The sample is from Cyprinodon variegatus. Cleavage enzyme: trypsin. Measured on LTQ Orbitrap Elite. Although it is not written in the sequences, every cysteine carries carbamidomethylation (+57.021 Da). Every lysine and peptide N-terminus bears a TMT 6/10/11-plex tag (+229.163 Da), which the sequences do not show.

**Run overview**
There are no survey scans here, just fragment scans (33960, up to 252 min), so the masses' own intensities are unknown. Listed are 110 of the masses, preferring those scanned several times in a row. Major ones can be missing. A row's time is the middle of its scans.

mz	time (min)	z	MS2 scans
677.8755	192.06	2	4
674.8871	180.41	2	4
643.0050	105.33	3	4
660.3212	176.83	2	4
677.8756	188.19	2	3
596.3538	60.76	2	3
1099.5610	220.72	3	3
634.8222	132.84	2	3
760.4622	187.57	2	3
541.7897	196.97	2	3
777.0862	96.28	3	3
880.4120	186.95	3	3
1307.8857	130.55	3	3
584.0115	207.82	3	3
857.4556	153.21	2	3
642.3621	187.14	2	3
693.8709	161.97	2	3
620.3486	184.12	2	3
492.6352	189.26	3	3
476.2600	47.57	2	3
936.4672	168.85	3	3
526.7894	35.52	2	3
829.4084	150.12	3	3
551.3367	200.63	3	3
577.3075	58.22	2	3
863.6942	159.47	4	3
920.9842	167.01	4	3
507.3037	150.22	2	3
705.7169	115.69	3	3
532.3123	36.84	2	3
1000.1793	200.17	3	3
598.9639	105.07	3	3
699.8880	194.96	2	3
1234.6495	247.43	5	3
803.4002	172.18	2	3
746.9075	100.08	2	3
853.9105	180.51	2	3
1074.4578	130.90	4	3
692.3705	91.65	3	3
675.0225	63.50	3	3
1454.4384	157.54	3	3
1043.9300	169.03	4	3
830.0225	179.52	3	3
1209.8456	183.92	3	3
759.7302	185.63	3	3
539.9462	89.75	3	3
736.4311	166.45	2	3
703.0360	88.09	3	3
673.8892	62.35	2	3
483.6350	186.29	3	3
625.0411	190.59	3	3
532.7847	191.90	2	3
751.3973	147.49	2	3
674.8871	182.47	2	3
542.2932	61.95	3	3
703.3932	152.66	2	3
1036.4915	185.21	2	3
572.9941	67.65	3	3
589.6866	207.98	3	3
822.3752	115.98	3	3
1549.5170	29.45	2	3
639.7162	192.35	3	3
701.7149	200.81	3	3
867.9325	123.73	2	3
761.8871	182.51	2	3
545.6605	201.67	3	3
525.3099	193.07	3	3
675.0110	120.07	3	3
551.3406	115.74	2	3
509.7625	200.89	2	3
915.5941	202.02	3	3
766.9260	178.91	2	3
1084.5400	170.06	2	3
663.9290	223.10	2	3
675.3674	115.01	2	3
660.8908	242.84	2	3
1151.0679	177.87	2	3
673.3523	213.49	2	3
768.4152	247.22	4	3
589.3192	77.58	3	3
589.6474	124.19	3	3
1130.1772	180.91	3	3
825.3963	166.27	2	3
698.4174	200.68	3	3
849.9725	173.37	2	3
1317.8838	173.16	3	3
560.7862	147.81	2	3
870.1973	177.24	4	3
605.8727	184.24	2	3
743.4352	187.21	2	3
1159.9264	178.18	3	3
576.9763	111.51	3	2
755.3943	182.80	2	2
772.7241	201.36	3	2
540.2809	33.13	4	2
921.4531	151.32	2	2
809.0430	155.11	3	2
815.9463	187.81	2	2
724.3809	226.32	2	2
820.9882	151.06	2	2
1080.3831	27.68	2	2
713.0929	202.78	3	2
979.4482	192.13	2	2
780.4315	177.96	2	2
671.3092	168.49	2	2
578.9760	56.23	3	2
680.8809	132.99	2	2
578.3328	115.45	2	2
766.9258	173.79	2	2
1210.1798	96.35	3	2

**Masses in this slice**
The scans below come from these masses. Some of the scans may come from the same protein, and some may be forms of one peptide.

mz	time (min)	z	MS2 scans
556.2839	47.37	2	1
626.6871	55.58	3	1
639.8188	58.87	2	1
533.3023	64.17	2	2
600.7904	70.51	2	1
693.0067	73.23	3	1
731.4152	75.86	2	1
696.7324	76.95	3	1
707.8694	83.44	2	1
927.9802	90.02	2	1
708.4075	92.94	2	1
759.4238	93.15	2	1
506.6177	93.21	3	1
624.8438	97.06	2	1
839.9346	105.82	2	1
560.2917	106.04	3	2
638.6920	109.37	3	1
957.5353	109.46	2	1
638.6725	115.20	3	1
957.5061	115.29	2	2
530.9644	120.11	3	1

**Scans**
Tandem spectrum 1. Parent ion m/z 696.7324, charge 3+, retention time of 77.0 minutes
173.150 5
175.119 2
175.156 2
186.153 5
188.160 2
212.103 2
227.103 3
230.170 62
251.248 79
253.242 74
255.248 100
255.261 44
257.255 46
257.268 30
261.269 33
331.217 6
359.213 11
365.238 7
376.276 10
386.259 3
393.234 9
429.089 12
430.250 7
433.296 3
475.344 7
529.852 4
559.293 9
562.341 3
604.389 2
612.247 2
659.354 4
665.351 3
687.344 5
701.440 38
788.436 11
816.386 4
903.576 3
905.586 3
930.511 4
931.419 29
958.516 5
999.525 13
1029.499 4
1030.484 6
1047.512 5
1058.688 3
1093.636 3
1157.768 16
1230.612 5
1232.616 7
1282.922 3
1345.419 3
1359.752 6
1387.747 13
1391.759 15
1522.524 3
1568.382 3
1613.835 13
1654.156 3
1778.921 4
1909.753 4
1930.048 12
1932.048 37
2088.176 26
Ranked matches:
1. EAEQEDVKPEVK (0.99)
Assigned peaks:
  230.17 whole tag
  331.22 a1
  359.21 b1
  376.28 y1
  430.25 b2
  475.34 y2
  529.85 y5^2+
  559.29 b3
  604.39 y3
  659.35 a4
  687.34 b4
  701.44 y4
  816.39 b5
  931.42 b6
  1030.48 b7
  1058.69 y5
  1157.77 y6
  1359.75 a8
  1387.75 b8
  1613.84 b10
  2088.18 precursor

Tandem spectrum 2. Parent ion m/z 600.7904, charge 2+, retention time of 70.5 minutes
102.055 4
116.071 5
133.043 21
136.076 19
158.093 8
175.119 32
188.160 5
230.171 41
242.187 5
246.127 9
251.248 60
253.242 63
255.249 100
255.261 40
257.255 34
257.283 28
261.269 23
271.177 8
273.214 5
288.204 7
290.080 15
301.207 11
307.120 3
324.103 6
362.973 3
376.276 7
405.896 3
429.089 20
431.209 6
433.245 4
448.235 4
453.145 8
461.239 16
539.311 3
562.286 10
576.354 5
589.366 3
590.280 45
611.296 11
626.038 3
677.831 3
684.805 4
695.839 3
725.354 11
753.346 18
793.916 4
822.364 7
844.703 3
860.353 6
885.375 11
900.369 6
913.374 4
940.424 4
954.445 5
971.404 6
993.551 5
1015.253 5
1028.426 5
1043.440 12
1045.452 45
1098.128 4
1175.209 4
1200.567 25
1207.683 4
Ranked matches:
1. ACEYCLR (0.99)
Assigned peaks:
  102.06 imm. E
  133.04 imm. C(cam)
  136.08 imm. Y
  158.09 y1-NH3
  175.12 y1
  230.17 whole tag
  271.18 y2-NH3
  273.21 a1
  288.20 y2
  301.21 b1
  431.21 y3-NH3
  433.25 a2
  448.24 y3
  453.15 int(CEY)
  461.24 b2
  562.29 a3
  590.28 b3
  611.30 y4
  725.35 a4
  753.35 b4
  885.38 a5
  900.37 y6
  913.37 b5
  1200.57 precursor

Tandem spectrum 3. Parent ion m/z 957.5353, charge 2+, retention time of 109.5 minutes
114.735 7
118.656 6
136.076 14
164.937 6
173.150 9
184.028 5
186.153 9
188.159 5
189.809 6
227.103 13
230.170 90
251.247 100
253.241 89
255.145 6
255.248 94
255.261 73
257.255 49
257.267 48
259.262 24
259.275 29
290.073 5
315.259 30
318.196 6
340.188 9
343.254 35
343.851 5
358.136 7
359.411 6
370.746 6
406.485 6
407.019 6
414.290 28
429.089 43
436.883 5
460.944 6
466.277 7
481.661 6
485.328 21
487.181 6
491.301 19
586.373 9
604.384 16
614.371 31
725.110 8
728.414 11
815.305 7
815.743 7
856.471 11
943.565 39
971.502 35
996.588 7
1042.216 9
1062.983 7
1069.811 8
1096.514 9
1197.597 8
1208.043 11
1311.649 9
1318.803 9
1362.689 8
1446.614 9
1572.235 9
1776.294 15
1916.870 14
Ranked matches:
1. LAAENQDPEIIKD (0.99)
Assigned peaks:
  230.17 whole tag
  315.26 a1
  340.19 int(PEI)
  343.25 b1
  358.14 int(NQD)
  414.29 b2
  485.33 b3
  487.18 int(ENQD)
  491.30 y2
  586.37 y3-H2O
  604.38 y3
  614.37 b4
  728.41 b5
  856.47 b6
  943.57 y6
  971.50 b7
  1197.60 b9

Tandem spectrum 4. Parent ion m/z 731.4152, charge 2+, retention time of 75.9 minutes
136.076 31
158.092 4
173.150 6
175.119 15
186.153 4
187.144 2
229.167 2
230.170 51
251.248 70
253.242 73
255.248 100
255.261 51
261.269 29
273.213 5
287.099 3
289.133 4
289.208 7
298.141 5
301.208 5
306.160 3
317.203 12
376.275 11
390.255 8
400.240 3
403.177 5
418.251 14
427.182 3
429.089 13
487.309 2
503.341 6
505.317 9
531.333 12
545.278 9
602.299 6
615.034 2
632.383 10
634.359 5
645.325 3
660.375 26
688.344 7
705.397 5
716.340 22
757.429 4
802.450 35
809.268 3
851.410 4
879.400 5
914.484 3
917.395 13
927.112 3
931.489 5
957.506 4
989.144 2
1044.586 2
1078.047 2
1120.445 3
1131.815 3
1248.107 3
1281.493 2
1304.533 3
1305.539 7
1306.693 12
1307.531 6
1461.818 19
Ranked matches:
1. STLEPAEEK (0.99)
Assigned peaks:
  230.17 whole tag
  289.21 a1
  298.14 int(EPA)
  317.20 b1
  376.28 y1
  390.26 a2
  400.24 b2-H2O
  418.25 b2
  427.18 int(EPAE)
  487.31 y2-H2O
  503.34 a3
  505.32 y2
  531.33 b3
  632.38 a4
  634.36 y3
  660.38 b4
  705.40 y4
  757.43 b5
  802.45 y5
  931.49 y6
  957.51 b7
  1461.82 precursor
Likely also present: AEDGNYYNMR [z=2] - y1 175.12, y2 306.16, b3 545.28, b4 602.30, b5 716.34, b6 879.40, y7 917.40

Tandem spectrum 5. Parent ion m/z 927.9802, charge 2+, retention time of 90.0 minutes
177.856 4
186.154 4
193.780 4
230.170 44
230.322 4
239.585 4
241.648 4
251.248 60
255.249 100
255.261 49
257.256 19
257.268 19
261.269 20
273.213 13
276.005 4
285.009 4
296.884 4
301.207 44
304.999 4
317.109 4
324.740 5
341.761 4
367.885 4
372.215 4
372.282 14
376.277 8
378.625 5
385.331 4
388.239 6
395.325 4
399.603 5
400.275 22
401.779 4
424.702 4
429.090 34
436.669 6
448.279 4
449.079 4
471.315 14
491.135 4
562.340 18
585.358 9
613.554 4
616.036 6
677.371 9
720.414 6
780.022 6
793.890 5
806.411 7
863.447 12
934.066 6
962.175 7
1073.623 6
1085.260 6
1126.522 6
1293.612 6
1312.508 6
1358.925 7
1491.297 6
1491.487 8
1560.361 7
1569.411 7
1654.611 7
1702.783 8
Ranked matches:
1. AVANYDSVEDGEK (0.99)
Assigned peaks:
  230.17 whole tag
  273.21 a1
  301.21 b1
  372.28 a2
  376.28 y1
  400.28 b2
  471.32 b3
  562.34 y3
  585.36 b4
  677.37 y4
  806.41 y5
  863.45 b6
  1293.61 b10

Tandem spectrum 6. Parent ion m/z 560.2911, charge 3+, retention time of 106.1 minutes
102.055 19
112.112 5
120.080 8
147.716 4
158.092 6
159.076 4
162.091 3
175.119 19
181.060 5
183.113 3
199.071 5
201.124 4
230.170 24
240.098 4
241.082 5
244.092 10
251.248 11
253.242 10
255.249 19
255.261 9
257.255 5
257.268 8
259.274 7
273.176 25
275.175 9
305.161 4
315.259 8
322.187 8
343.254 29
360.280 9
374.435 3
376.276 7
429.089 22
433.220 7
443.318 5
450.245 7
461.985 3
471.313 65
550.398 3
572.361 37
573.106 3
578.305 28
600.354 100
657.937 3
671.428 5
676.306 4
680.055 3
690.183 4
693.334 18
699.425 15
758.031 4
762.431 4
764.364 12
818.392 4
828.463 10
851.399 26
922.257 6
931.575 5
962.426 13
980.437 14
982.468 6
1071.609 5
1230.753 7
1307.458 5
Ranked matches:
1. LQEVESADQQFR (0.99)
Assigned peaks:
  102.06 imm. E
  120.08 imm. F
  158.09 y1-NH3
  159.08 int(SA)
  175.12 y1
  230.17 whole tag
  244.09 int(DQ)
  305.16 y2-NH3
  315.26 a1
  322.19 y2
  343.25 b1
  433.22 y3-NH3
  443.32 a2
  450.25 y3
  471.31 b2
  572.36 a3
  578.31 y4
  600.35 b3
  671.43 a4
  676.31 y5-NH3
  693.33 y5
  699.43 b4
  764.36 y6
  828.46 b5
  851.40 y7
  962.43 y8-H2O
  980.44 y8

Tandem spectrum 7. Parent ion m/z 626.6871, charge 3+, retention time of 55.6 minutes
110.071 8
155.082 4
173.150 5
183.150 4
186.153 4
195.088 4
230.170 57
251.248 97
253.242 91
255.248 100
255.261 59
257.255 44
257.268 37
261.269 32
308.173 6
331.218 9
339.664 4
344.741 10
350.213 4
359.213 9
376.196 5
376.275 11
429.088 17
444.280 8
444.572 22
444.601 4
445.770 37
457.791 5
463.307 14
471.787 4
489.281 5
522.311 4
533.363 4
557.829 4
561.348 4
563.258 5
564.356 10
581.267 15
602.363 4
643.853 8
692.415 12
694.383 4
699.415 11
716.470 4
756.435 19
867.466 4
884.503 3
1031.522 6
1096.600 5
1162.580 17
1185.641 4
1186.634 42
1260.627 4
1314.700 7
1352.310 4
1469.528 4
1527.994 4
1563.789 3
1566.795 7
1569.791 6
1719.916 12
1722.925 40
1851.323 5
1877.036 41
Ranked matches:
1. EKPEEDQTSK (0.90)
Assigned peaks:
  230.17 whole tag
  331.22 a1
  359.21 b1
  376.28 y1
  463.31 y2
  471.79 b4^2+
  564.36 y3
  692.42 y4
  716.47 b2
  1162.58 y8
  1186.63 b6
  1314.70 b7

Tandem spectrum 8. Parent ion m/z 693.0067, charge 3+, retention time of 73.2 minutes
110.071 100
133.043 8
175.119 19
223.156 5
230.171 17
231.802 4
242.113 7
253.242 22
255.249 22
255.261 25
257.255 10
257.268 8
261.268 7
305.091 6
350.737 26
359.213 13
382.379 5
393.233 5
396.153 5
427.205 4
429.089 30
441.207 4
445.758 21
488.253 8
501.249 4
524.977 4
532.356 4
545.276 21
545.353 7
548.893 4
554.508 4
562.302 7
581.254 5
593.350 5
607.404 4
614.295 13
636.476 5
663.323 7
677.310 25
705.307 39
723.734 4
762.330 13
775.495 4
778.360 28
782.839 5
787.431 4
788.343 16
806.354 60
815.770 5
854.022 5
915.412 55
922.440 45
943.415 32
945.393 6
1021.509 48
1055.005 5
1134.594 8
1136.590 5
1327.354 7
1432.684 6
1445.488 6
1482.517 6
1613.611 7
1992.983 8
Ranked matches:
1. EEGCTHLVGTTACGSLR (0.99)
Assigned peaks:
  110.07 imm. H
  133.04 imm. C(cam)
  175.12 y1
  230.17 whole tag
  305.09 int(CGS)
  359.21 b1
  488.25 b2
  545.28 b3
  663.32 y6
  677.31 a4
  705.31 b4
  778.36 a5
  788.34 b5-H2O
  806.35 b5
  915.41 a6
  922.44 y9
  943.42 b6
  1021.51 y10
  1134.59 y11

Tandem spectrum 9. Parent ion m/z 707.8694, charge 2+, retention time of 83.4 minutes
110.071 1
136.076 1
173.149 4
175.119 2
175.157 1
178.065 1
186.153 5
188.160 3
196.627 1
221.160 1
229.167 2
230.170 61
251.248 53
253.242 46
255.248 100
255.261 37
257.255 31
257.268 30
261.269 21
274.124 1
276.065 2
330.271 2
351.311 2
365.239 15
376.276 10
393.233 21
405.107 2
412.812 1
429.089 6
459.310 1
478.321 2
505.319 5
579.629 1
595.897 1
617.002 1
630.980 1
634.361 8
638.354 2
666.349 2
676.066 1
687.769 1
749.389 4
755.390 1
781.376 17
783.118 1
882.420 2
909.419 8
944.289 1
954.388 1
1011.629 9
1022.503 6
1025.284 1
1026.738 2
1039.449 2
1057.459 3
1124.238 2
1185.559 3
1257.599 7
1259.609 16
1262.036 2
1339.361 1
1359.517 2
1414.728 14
Ranked matches:
1. YLCDEEK (0.99)
Assigned peaks:
  136.08 imm. Y
  230.17 whole tag
  365.24 a1
  376.28 y1
  393.23 b1
  478.32 a2
  505.32 y2
  634.36 y3
  638.35 a3
  666.35 b3
  749.39 y4
  781.38 b4
  909.42 y5
  1022.50 y6
  1414.73 precursor

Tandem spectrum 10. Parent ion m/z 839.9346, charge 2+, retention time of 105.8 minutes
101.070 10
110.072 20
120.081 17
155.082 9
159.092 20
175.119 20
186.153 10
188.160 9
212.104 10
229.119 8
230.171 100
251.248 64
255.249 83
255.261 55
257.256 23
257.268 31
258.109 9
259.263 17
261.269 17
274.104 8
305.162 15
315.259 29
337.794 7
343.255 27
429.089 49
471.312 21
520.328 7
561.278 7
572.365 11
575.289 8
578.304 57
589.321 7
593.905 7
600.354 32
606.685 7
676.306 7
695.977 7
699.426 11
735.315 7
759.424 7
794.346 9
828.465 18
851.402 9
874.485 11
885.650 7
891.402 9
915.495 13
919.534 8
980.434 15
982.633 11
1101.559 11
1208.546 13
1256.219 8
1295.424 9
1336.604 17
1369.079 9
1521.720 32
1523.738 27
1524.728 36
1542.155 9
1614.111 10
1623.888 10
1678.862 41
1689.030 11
The same neutral mass as scan 6, at another charge and at about the same time. Recurring here: scan 6's b2, b3, b4, b5, y1, y4, y7 and y8.
Ranked matches:
1. LQEVESADQQFR (0.99)
Assigned peaks:
  101.07 imm. Q
  120.08 imm. F
  175.12 y1
  230.17 whole tag
  274.10 int(SAD)
  305.16 y2-NH3
  315.26 a1
  343.26 b1
  471.31 b2
  561.28 y4-NH3
  572.37 a3
  578.30 y4
  600.35 b3
  676.31 y5-NH3
  699.43 b4
  828.47 b5
  851.40 y7
  915.50 b6
  980.43 y8
  1101.56 b8
  1208.55 y10
  1336.60 y11
  1678.86 precursor

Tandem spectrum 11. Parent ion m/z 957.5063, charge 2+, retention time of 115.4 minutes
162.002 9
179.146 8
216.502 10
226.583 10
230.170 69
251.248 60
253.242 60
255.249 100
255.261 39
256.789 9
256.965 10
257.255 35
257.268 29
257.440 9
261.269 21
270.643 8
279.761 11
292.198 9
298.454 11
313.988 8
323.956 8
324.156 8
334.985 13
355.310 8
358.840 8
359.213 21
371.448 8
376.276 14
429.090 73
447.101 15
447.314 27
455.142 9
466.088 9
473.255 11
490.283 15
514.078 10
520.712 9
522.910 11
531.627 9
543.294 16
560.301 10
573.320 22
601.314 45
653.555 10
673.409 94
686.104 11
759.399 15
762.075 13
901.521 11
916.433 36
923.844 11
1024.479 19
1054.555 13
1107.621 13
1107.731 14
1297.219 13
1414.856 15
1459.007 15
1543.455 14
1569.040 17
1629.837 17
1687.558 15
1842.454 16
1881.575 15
Ranked matches:
1. ENQWEPIDPEAK (0.99)
Assigned peaks:
  230.17 whole tag
  359.21 b1
  376.28 y1
  447.31 y2
  473.26 b2
  573.32 a3
  601.31 b3
  673.41 y4
  901.52 y6
  916.43 b5

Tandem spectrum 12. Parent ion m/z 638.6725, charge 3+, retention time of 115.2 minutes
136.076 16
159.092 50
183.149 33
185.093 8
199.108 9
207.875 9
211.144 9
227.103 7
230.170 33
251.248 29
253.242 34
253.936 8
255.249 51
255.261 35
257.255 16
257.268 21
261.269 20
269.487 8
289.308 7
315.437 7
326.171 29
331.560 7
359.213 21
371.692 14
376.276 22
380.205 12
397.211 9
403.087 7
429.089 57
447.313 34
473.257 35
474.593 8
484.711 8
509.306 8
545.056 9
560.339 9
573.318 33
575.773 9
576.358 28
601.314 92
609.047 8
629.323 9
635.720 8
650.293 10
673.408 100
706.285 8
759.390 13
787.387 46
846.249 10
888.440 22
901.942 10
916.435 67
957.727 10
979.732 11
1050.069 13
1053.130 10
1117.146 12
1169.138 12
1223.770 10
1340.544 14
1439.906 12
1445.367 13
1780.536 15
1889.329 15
The same neutral mass as scan 11, in a different charge state and at about the same time. Recurring here: scan 11's b1, b2, b3, b5, y1, y2 and y4.
Ranked matches:
1. ENQWEPIDPEAK (0.99)
Assigned peaks:
  159.09 imm. W
  183.15 int(PI-CO)
  199.11 int(EP-CO)
  211.14 int(PI)
  227.10 int(EP)
  230.17 whole tag
  326.17 int(PID)
  359.21 b1
  376.28 y1
  447.31 y2
  473.26 b2
  573.32 a3
  576.36 y3
  601.31 b3
  673.41 y4
  787.39 b4
  888.44 a5
  916.44 b5

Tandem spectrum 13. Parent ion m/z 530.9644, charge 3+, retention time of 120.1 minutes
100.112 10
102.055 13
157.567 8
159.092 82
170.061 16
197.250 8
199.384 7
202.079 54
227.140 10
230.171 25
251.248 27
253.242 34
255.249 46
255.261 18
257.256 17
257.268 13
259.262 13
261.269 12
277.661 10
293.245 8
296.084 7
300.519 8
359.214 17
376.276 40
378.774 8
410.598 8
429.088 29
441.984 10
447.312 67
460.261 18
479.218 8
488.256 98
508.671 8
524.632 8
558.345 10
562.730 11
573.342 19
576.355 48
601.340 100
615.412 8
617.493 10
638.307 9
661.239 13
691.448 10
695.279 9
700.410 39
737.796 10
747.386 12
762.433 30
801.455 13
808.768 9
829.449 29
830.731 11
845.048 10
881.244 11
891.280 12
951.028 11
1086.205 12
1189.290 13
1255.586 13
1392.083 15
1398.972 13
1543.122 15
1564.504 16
Ranked matches:
1. EEIVEWEAK (0.99)
Assigned peaks:
  102.06 imm. E
  159.09 imm. W
  230.17 whole tag
  359.21 b1
  376.28 y1
  447.31 y2
  460.26 a2
  488.26 b2
  558.35 y3-H2O
  573.34 a3
  576.36 y3
  601.34 b3
  700.41 b4
  762.43 y4
  801.46 a5
  829.45 b5

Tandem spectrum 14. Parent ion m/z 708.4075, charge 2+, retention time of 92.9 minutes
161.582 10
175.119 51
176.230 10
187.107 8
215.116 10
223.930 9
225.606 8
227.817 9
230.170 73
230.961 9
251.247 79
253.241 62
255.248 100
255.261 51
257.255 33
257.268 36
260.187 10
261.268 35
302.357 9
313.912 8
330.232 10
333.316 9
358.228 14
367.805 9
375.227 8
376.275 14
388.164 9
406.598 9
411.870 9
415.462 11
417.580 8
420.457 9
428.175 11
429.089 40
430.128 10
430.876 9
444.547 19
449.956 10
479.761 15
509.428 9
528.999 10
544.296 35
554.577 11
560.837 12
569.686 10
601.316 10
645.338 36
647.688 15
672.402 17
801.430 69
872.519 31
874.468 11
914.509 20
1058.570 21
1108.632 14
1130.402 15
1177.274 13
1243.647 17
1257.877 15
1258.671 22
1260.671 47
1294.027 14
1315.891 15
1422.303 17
Ranked matches:
1. QAN[+0.9840]TVGLVVER (0.99)
Assigned peaks:
  175.12 y1
  230.17 whole tag
  330.23 a1
  358.23 b1
  544.30 b3
  645.34 b4
  672.40 y6
  801.43 b6
  872.52 y8
  914.51 b7
  1058.57 y10

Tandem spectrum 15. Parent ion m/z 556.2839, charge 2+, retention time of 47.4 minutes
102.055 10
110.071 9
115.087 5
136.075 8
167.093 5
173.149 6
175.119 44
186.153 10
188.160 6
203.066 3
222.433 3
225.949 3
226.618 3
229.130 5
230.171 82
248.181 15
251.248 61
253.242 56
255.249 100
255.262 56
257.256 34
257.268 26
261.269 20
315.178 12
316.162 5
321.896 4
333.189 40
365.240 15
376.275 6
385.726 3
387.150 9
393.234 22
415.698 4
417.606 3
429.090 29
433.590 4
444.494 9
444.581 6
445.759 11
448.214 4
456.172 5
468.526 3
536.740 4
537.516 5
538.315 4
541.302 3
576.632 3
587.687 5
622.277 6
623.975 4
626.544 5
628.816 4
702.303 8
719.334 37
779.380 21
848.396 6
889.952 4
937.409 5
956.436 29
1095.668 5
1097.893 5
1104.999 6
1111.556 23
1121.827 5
Ranked matches:
1. YPSSDSAR (0.75)
Assigned peaks:
  136.08 imm. Y
  175.12 y1
  229.13 y2-NH3
  230.17 whole tag
  315.18 y3-H2O
  316.16 y3-NH3
  333.19 y3
  365.24 a1
  387.15 int(PSSD)
  393.23 b1
  448.21 y4
  622.28 y6
  702.30 y7-NH3
  719.33 y7
  779.38 b5
  848.40 b6-H2O
  1111.56 precursor

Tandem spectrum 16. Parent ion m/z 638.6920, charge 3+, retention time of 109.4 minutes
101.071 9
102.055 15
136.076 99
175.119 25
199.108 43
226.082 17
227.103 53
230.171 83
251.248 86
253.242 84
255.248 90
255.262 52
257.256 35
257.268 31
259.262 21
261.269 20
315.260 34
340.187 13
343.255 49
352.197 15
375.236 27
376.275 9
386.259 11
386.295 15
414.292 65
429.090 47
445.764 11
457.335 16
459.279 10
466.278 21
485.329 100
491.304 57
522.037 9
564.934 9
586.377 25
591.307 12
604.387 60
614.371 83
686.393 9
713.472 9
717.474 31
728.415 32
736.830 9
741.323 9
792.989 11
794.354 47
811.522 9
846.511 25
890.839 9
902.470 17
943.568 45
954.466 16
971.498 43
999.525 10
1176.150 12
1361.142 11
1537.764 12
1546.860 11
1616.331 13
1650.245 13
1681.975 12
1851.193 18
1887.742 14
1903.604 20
Same neutral mass as scan 3, at another charge and at about the same time. The peaks in common include that scan's b2, b3, b4, b5, b7, y2, y3 and y6.
Ranked matches:
1. LAAENQDPEIIKD (0.99)
Assigned peaks:
  101.07 imm. Q
  102.06 imm. E
  230.17 whole tag
  315.26 a1
  340.19 int(PEI)
  343.26 b1
  386.30 a2
  414.29 b2
  457.34 a3
  485.33 b3
  491.30 y2
  586.38 y3-H2O
  604.39 y3
  614.37 b4
  713.47 int(EIIK)
  717.47 y4
  728.42 b5
  846.51 y5
  943.57 y6
  954.47 b7-NH3
  971.50 b7

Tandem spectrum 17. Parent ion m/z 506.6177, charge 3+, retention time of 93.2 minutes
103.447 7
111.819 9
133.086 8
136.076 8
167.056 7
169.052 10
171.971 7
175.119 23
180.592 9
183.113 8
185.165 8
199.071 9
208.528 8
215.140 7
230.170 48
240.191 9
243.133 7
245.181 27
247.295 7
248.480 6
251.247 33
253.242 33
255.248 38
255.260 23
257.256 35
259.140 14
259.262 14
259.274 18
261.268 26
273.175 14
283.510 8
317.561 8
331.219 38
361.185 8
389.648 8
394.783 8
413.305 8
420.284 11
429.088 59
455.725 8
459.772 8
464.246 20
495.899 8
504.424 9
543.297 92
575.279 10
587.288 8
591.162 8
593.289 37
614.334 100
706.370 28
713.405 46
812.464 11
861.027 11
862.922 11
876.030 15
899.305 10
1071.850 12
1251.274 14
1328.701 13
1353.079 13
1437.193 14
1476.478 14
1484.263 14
Ranked matches:
1. TPDAVVIESTTR (0.99)
Assigned peaks:
  175.12 y1
  230.17 whole tag
  259.14 y2-NH3
  331.22 b1
  464.25 y4
  543.30 b3
  575.28 y5-H2O
  593.29 y5
  614.33 b4
  706.37 y6
  713.41 b5
  812.46 b6

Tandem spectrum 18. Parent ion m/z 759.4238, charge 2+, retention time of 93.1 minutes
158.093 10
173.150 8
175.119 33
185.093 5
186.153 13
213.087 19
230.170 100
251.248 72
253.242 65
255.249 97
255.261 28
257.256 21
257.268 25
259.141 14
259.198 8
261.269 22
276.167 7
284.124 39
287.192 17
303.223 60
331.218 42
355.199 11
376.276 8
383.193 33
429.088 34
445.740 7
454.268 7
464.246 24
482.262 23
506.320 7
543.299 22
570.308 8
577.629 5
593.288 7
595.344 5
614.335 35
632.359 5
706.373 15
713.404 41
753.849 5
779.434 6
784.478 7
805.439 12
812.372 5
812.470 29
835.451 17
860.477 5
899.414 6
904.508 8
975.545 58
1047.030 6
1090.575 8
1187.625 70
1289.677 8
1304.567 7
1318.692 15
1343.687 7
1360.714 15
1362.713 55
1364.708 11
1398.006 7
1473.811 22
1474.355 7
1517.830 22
The same neutral mass as scan 17, in a different charge state and at about the same time. The peaks in common include scan 17's b3, b4, b5, b6, y1, y4, y5 and y6.
Ranked matches:
1. TPDAVVIESTTR (0.99)
Assigned peaks:
  158.09 y1-NH3
  175.12 y1
  230.17 whole tag
  259.14 y2-NH3
  276.17 y2
  284.12 int(PDA)
  303.22 a1
  331.22 b1
  383.19 int(PDAV)
  464.25 y4
  482.26 int(PDAVV)
  543.30 b3
  593.29 y5
  595.34 int(PDAVVI)
  614.34 b4
  706.37 y6
  713.40 b5
  784.48 a6
  805.44 y7
  812.47 b6
  904.51 y8
  975.55 y9
  1090.58 y10
  1187.63 y11
  1517.83 precursor

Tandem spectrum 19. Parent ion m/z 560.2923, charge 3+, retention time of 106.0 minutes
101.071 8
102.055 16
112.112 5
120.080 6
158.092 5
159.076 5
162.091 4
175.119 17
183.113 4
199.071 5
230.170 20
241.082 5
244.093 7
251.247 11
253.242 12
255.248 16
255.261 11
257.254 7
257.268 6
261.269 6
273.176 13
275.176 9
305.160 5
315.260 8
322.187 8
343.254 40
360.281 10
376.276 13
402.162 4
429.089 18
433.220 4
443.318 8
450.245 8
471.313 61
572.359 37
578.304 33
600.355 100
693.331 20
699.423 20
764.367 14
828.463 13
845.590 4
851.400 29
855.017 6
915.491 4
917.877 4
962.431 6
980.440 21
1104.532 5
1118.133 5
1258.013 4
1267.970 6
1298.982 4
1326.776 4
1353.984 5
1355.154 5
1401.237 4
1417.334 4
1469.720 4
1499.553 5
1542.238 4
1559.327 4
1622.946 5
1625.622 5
The same neutral mass as scan 10, in a different charge state and at about the same time. Shared peaks include scan 10's b3, b4, b5, b6, y1, y4, y7 and y8.
Ranked matches:
1. LQEVESADQQFR (0.99)
Assigned peaks:
  101.07 imm. Q
  102.06 imm. E
  120.08 imm. F
  158.09 y1-NH3
  159.08 int(SA)
  175.12 y1
  230.17 whole tag
  244.09 int(DQ)
  305.16 y2-NH3
  315.26 a1
  322.19 y2
  343.25 b1
  402.16 int(SADQ)
  433.22 y3-NH3
  443.32 a2
  450.25 y3
  471.31 b2
  572.36 a3
  578.30 y4
  600.36 b3
  693.33 y5
  699.42 b4
  764.37 y6
  828.46 b5
  851.40 y7
  915.49 b6
  962.43 y8-H2O
  980.44 y8

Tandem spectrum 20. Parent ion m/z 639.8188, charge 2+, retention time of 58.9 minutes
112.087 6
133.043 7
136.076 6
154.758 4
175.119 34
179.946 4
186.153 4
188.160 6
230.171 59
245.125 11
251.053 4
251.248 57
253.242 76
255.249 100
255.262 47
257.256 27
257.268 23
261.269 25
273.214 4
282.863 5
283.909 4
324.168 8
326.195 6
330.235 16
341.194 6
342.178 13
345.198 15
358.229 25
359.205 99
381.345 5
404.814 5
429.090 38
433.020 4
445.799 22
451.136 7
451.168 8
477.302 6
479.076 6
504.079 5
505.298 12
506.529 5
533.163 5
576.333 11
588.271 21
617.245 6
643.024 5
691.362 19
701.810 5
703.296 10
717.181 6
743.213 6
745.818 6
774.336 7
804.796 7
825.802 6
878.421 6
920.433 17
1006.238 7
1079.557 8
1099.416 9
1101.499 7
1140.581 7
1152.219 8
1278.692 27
Ranked matches:
1. QFAN[+0.9840]NDPSR (0.99)
Assigned peaks:
  112.09 imm. R-NH3
  175.12 y1
  230.17 whole tag
  245.13 y2-NH3
  330.24 a1
  341.19 y3-H2O
  342.18 y3-NH3
  358.23 b1
  359.21 y3
  477.30 a2
  505.30 b2
  576.33 b3
  588.27 y5
  691.36 b4
  703.30 y6
  774.34 y7
  920.43 b6

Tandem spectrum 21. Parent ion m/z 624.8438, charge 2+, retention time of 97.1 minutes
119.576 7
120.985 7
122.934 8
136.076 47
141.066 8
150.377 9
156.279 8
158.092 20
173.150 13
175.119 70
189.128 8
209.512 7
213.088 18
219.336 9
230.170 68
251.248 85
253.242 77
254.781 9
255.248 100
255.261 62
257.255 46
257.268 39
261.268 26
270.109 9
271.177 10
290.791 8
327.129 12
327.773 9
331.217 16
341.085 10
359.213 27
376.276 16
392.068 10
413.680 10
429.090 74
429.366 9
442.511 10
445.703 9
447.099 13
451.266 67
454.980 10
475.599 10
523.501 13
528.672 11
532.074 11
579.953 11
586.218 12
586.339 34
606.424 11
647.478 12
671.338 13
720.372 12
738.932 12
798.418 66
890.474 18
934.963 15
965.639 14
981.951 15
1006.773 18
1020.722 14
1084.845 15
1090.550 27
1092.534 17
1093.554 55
Ranked matches:
1. ELGGPDYLR (0.60)
Assigned peaks:
  136.08 imm. Y
  158.09 y1-NH3
  175.12 y1
  230.17 whole tag
  270.11 int(GPD)
  271.18 y2-NH3
  327.13 int(GGPD)
  331.22 a1
  359.21 b1
  451.27 y3
  586.34 b4
  720.37 y6
  798.42 b6
  890.47 y8

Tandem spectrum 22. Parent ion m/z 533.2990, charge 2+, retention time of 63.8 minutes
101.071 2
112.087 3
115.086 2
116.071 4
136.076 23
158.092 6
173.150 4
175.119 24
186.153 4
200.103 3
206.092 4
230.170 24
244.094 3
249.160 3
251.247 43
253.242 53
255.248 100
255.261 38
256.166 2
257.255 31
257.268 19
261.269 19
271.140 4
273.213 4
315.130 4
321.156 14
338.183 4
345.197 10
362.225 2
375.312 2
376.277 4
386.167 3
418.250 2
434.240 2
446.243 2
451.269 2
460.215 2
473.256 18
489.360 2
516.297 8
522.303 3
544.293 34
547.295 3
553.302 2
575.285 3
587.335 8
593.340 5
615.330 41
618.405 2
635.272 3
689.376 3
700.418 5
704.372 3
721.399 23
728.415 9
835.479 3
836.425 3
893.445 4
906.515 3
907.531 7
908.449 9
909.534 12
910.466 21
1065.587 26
Ranked matches:
1. DQAALYR (0.99)
Assigned peaks:
  101.07 imm. Q
  112.09 imm. R-NH3
  136.08 imm. Y
  158.09 y1-NH3
  175.12 y1
  230.17 whole tag
  256.17 int(AAL)
  271.14 int(QAA)
  321.16 y2-NH3
  338.18 y2
  345.20 b1
  434.24 y3-NH3
  451.27 y3
  473.26 b2
  516.30 a3
  522.30 y4
  544.29 b3
  587.34 a4
  593.34 y5
  615.33 b4
  700.42 a5
  704.37 y6-NH3
  721.40 y6
  728.42 b5
  1065.59 precursor

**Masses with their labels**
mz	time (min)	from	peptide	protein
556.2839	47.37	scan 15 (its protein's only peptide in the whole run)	YPSSDSAR (uncertain)	Rho GTPase-activating protein 35 (A0A3Q2EFB2), if the peptide is right (rests on one peptide)
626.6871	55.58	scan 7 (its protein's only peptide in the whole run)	EKPEEDQTSK	Lactamase, beta (A0A3Q2D5U5) (rests on one peptide)
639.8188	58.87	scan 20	QFAN[+0.9840]NDPSR	Peroxisomal multifunctional enzyme type 2 (A0A3Q2GPE7)
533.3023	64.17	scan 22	DQAALYR	Peroxisomal multifunctional enzyme type 2 (A0A3Q2GPE7)
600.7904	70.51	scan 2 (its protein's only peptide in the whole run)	ACEYCLR	Protein-lysine N-trimethyltransferase SMYD5 (A0A3Q2GPF2) (rests on one peptide)
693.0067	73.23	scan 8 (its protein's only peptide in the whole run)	EEGCTHLVGTTACGSLR	MTAP (rests on one peptide)
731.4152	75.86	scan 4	STLEPAEEK	Eukaryotic translation initiation factor 4 gamma, 1a (A0A3Q2GB81)
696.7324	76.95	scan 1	EAEQEDVKPEVK	Eukaryotic translation initiation factor 4 gamma, 1a (A0A3Q2GB81)
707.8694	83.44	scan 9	YLCDEEK	Eukaryotic translation initiation factor 4 gamma, 1a (A0A3Q2GB81)
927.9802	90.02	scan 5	AVANYDSVEDGEK	Peroxisomal multifunctional enzyme type 2 (A0A3Q2GPE7)
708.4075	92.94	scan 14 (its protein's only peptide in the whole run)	QAN[+0.9840]TVGLVVER	HAAO (rests on one peptide)
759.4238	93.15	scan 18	TPDAVVIESTTR	Peroxisomal multifunctional enzyme type 2 (A0A3Q2GPE7)
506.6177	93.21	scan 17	TPDAVVIESTTR	Peroxisomal multifunctional enzyme type 2 (A0A3Q2GPE7)
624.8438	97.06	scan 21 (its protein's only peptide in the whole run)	ELGGPDYLR (uncertain)	Pre-mRNA-splicing factor ISY1 homolog (A0A3Q2D172), if the peptide is right (rests on one peptide)
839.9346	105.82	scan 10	LQEVESADQQFR	Sorting nexin-1 (A0A3Q2CTD2)
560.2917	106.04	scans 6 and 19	LQEVESADQQFR	Sorting nexin-1 (A0A3Q2CTD2)
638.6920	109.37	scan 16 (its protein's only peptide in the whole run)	LAAENQDPEIIKD	Cytochrome c oxidase assembly protein COX14 homolog (A0A3Q2ECL0) (rests on one peptide)
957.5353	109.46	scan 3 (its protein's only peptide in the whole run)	LAAENQDPEIIKD	Cytochrome c oxidase assembly protein COX14 homolog (A0A3Q2ECL0) (rests on one peptide)
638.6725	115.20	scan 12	ENQWEPIDPEAK	Eukaryotic translation initiation factor 4 gamma, 1a (A0A3Q2GB81)
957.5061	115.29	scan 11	ENQWEPIDPEAK	Eukaryotic translation initiation factor 4 gamma, 1a (A0A3Q2GB81)
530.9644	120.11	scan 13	EEIVEWEAK	Sorting nexin-1 (A0A3Q2CTD2)

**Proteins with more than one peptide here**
- Scans 1, 4, 9, 11 and 12: 4 peptides of Eukaryotic translation initiation factor 4 gamma, 1a (A0A3Q2GB81). These scans cover residues 389-400, 630-638, 643-654 and 1609-1615 of its 1694 residues.
- Scans 5, 17, 18, 20 and 22: 4 peptides of Peroxisomal multifunctional enzyme type 2 (A0A3Q2GPE7). These scans cover residues 67-79, 489-507 and 548-556 of its 737 residues.
- Scans 6, 10, 13 and 19: 2 peptides of Sorting nexin-1 (A0A3Q2CTD2). These scans cover residues 530-541 and 668-676 of its 739 residues.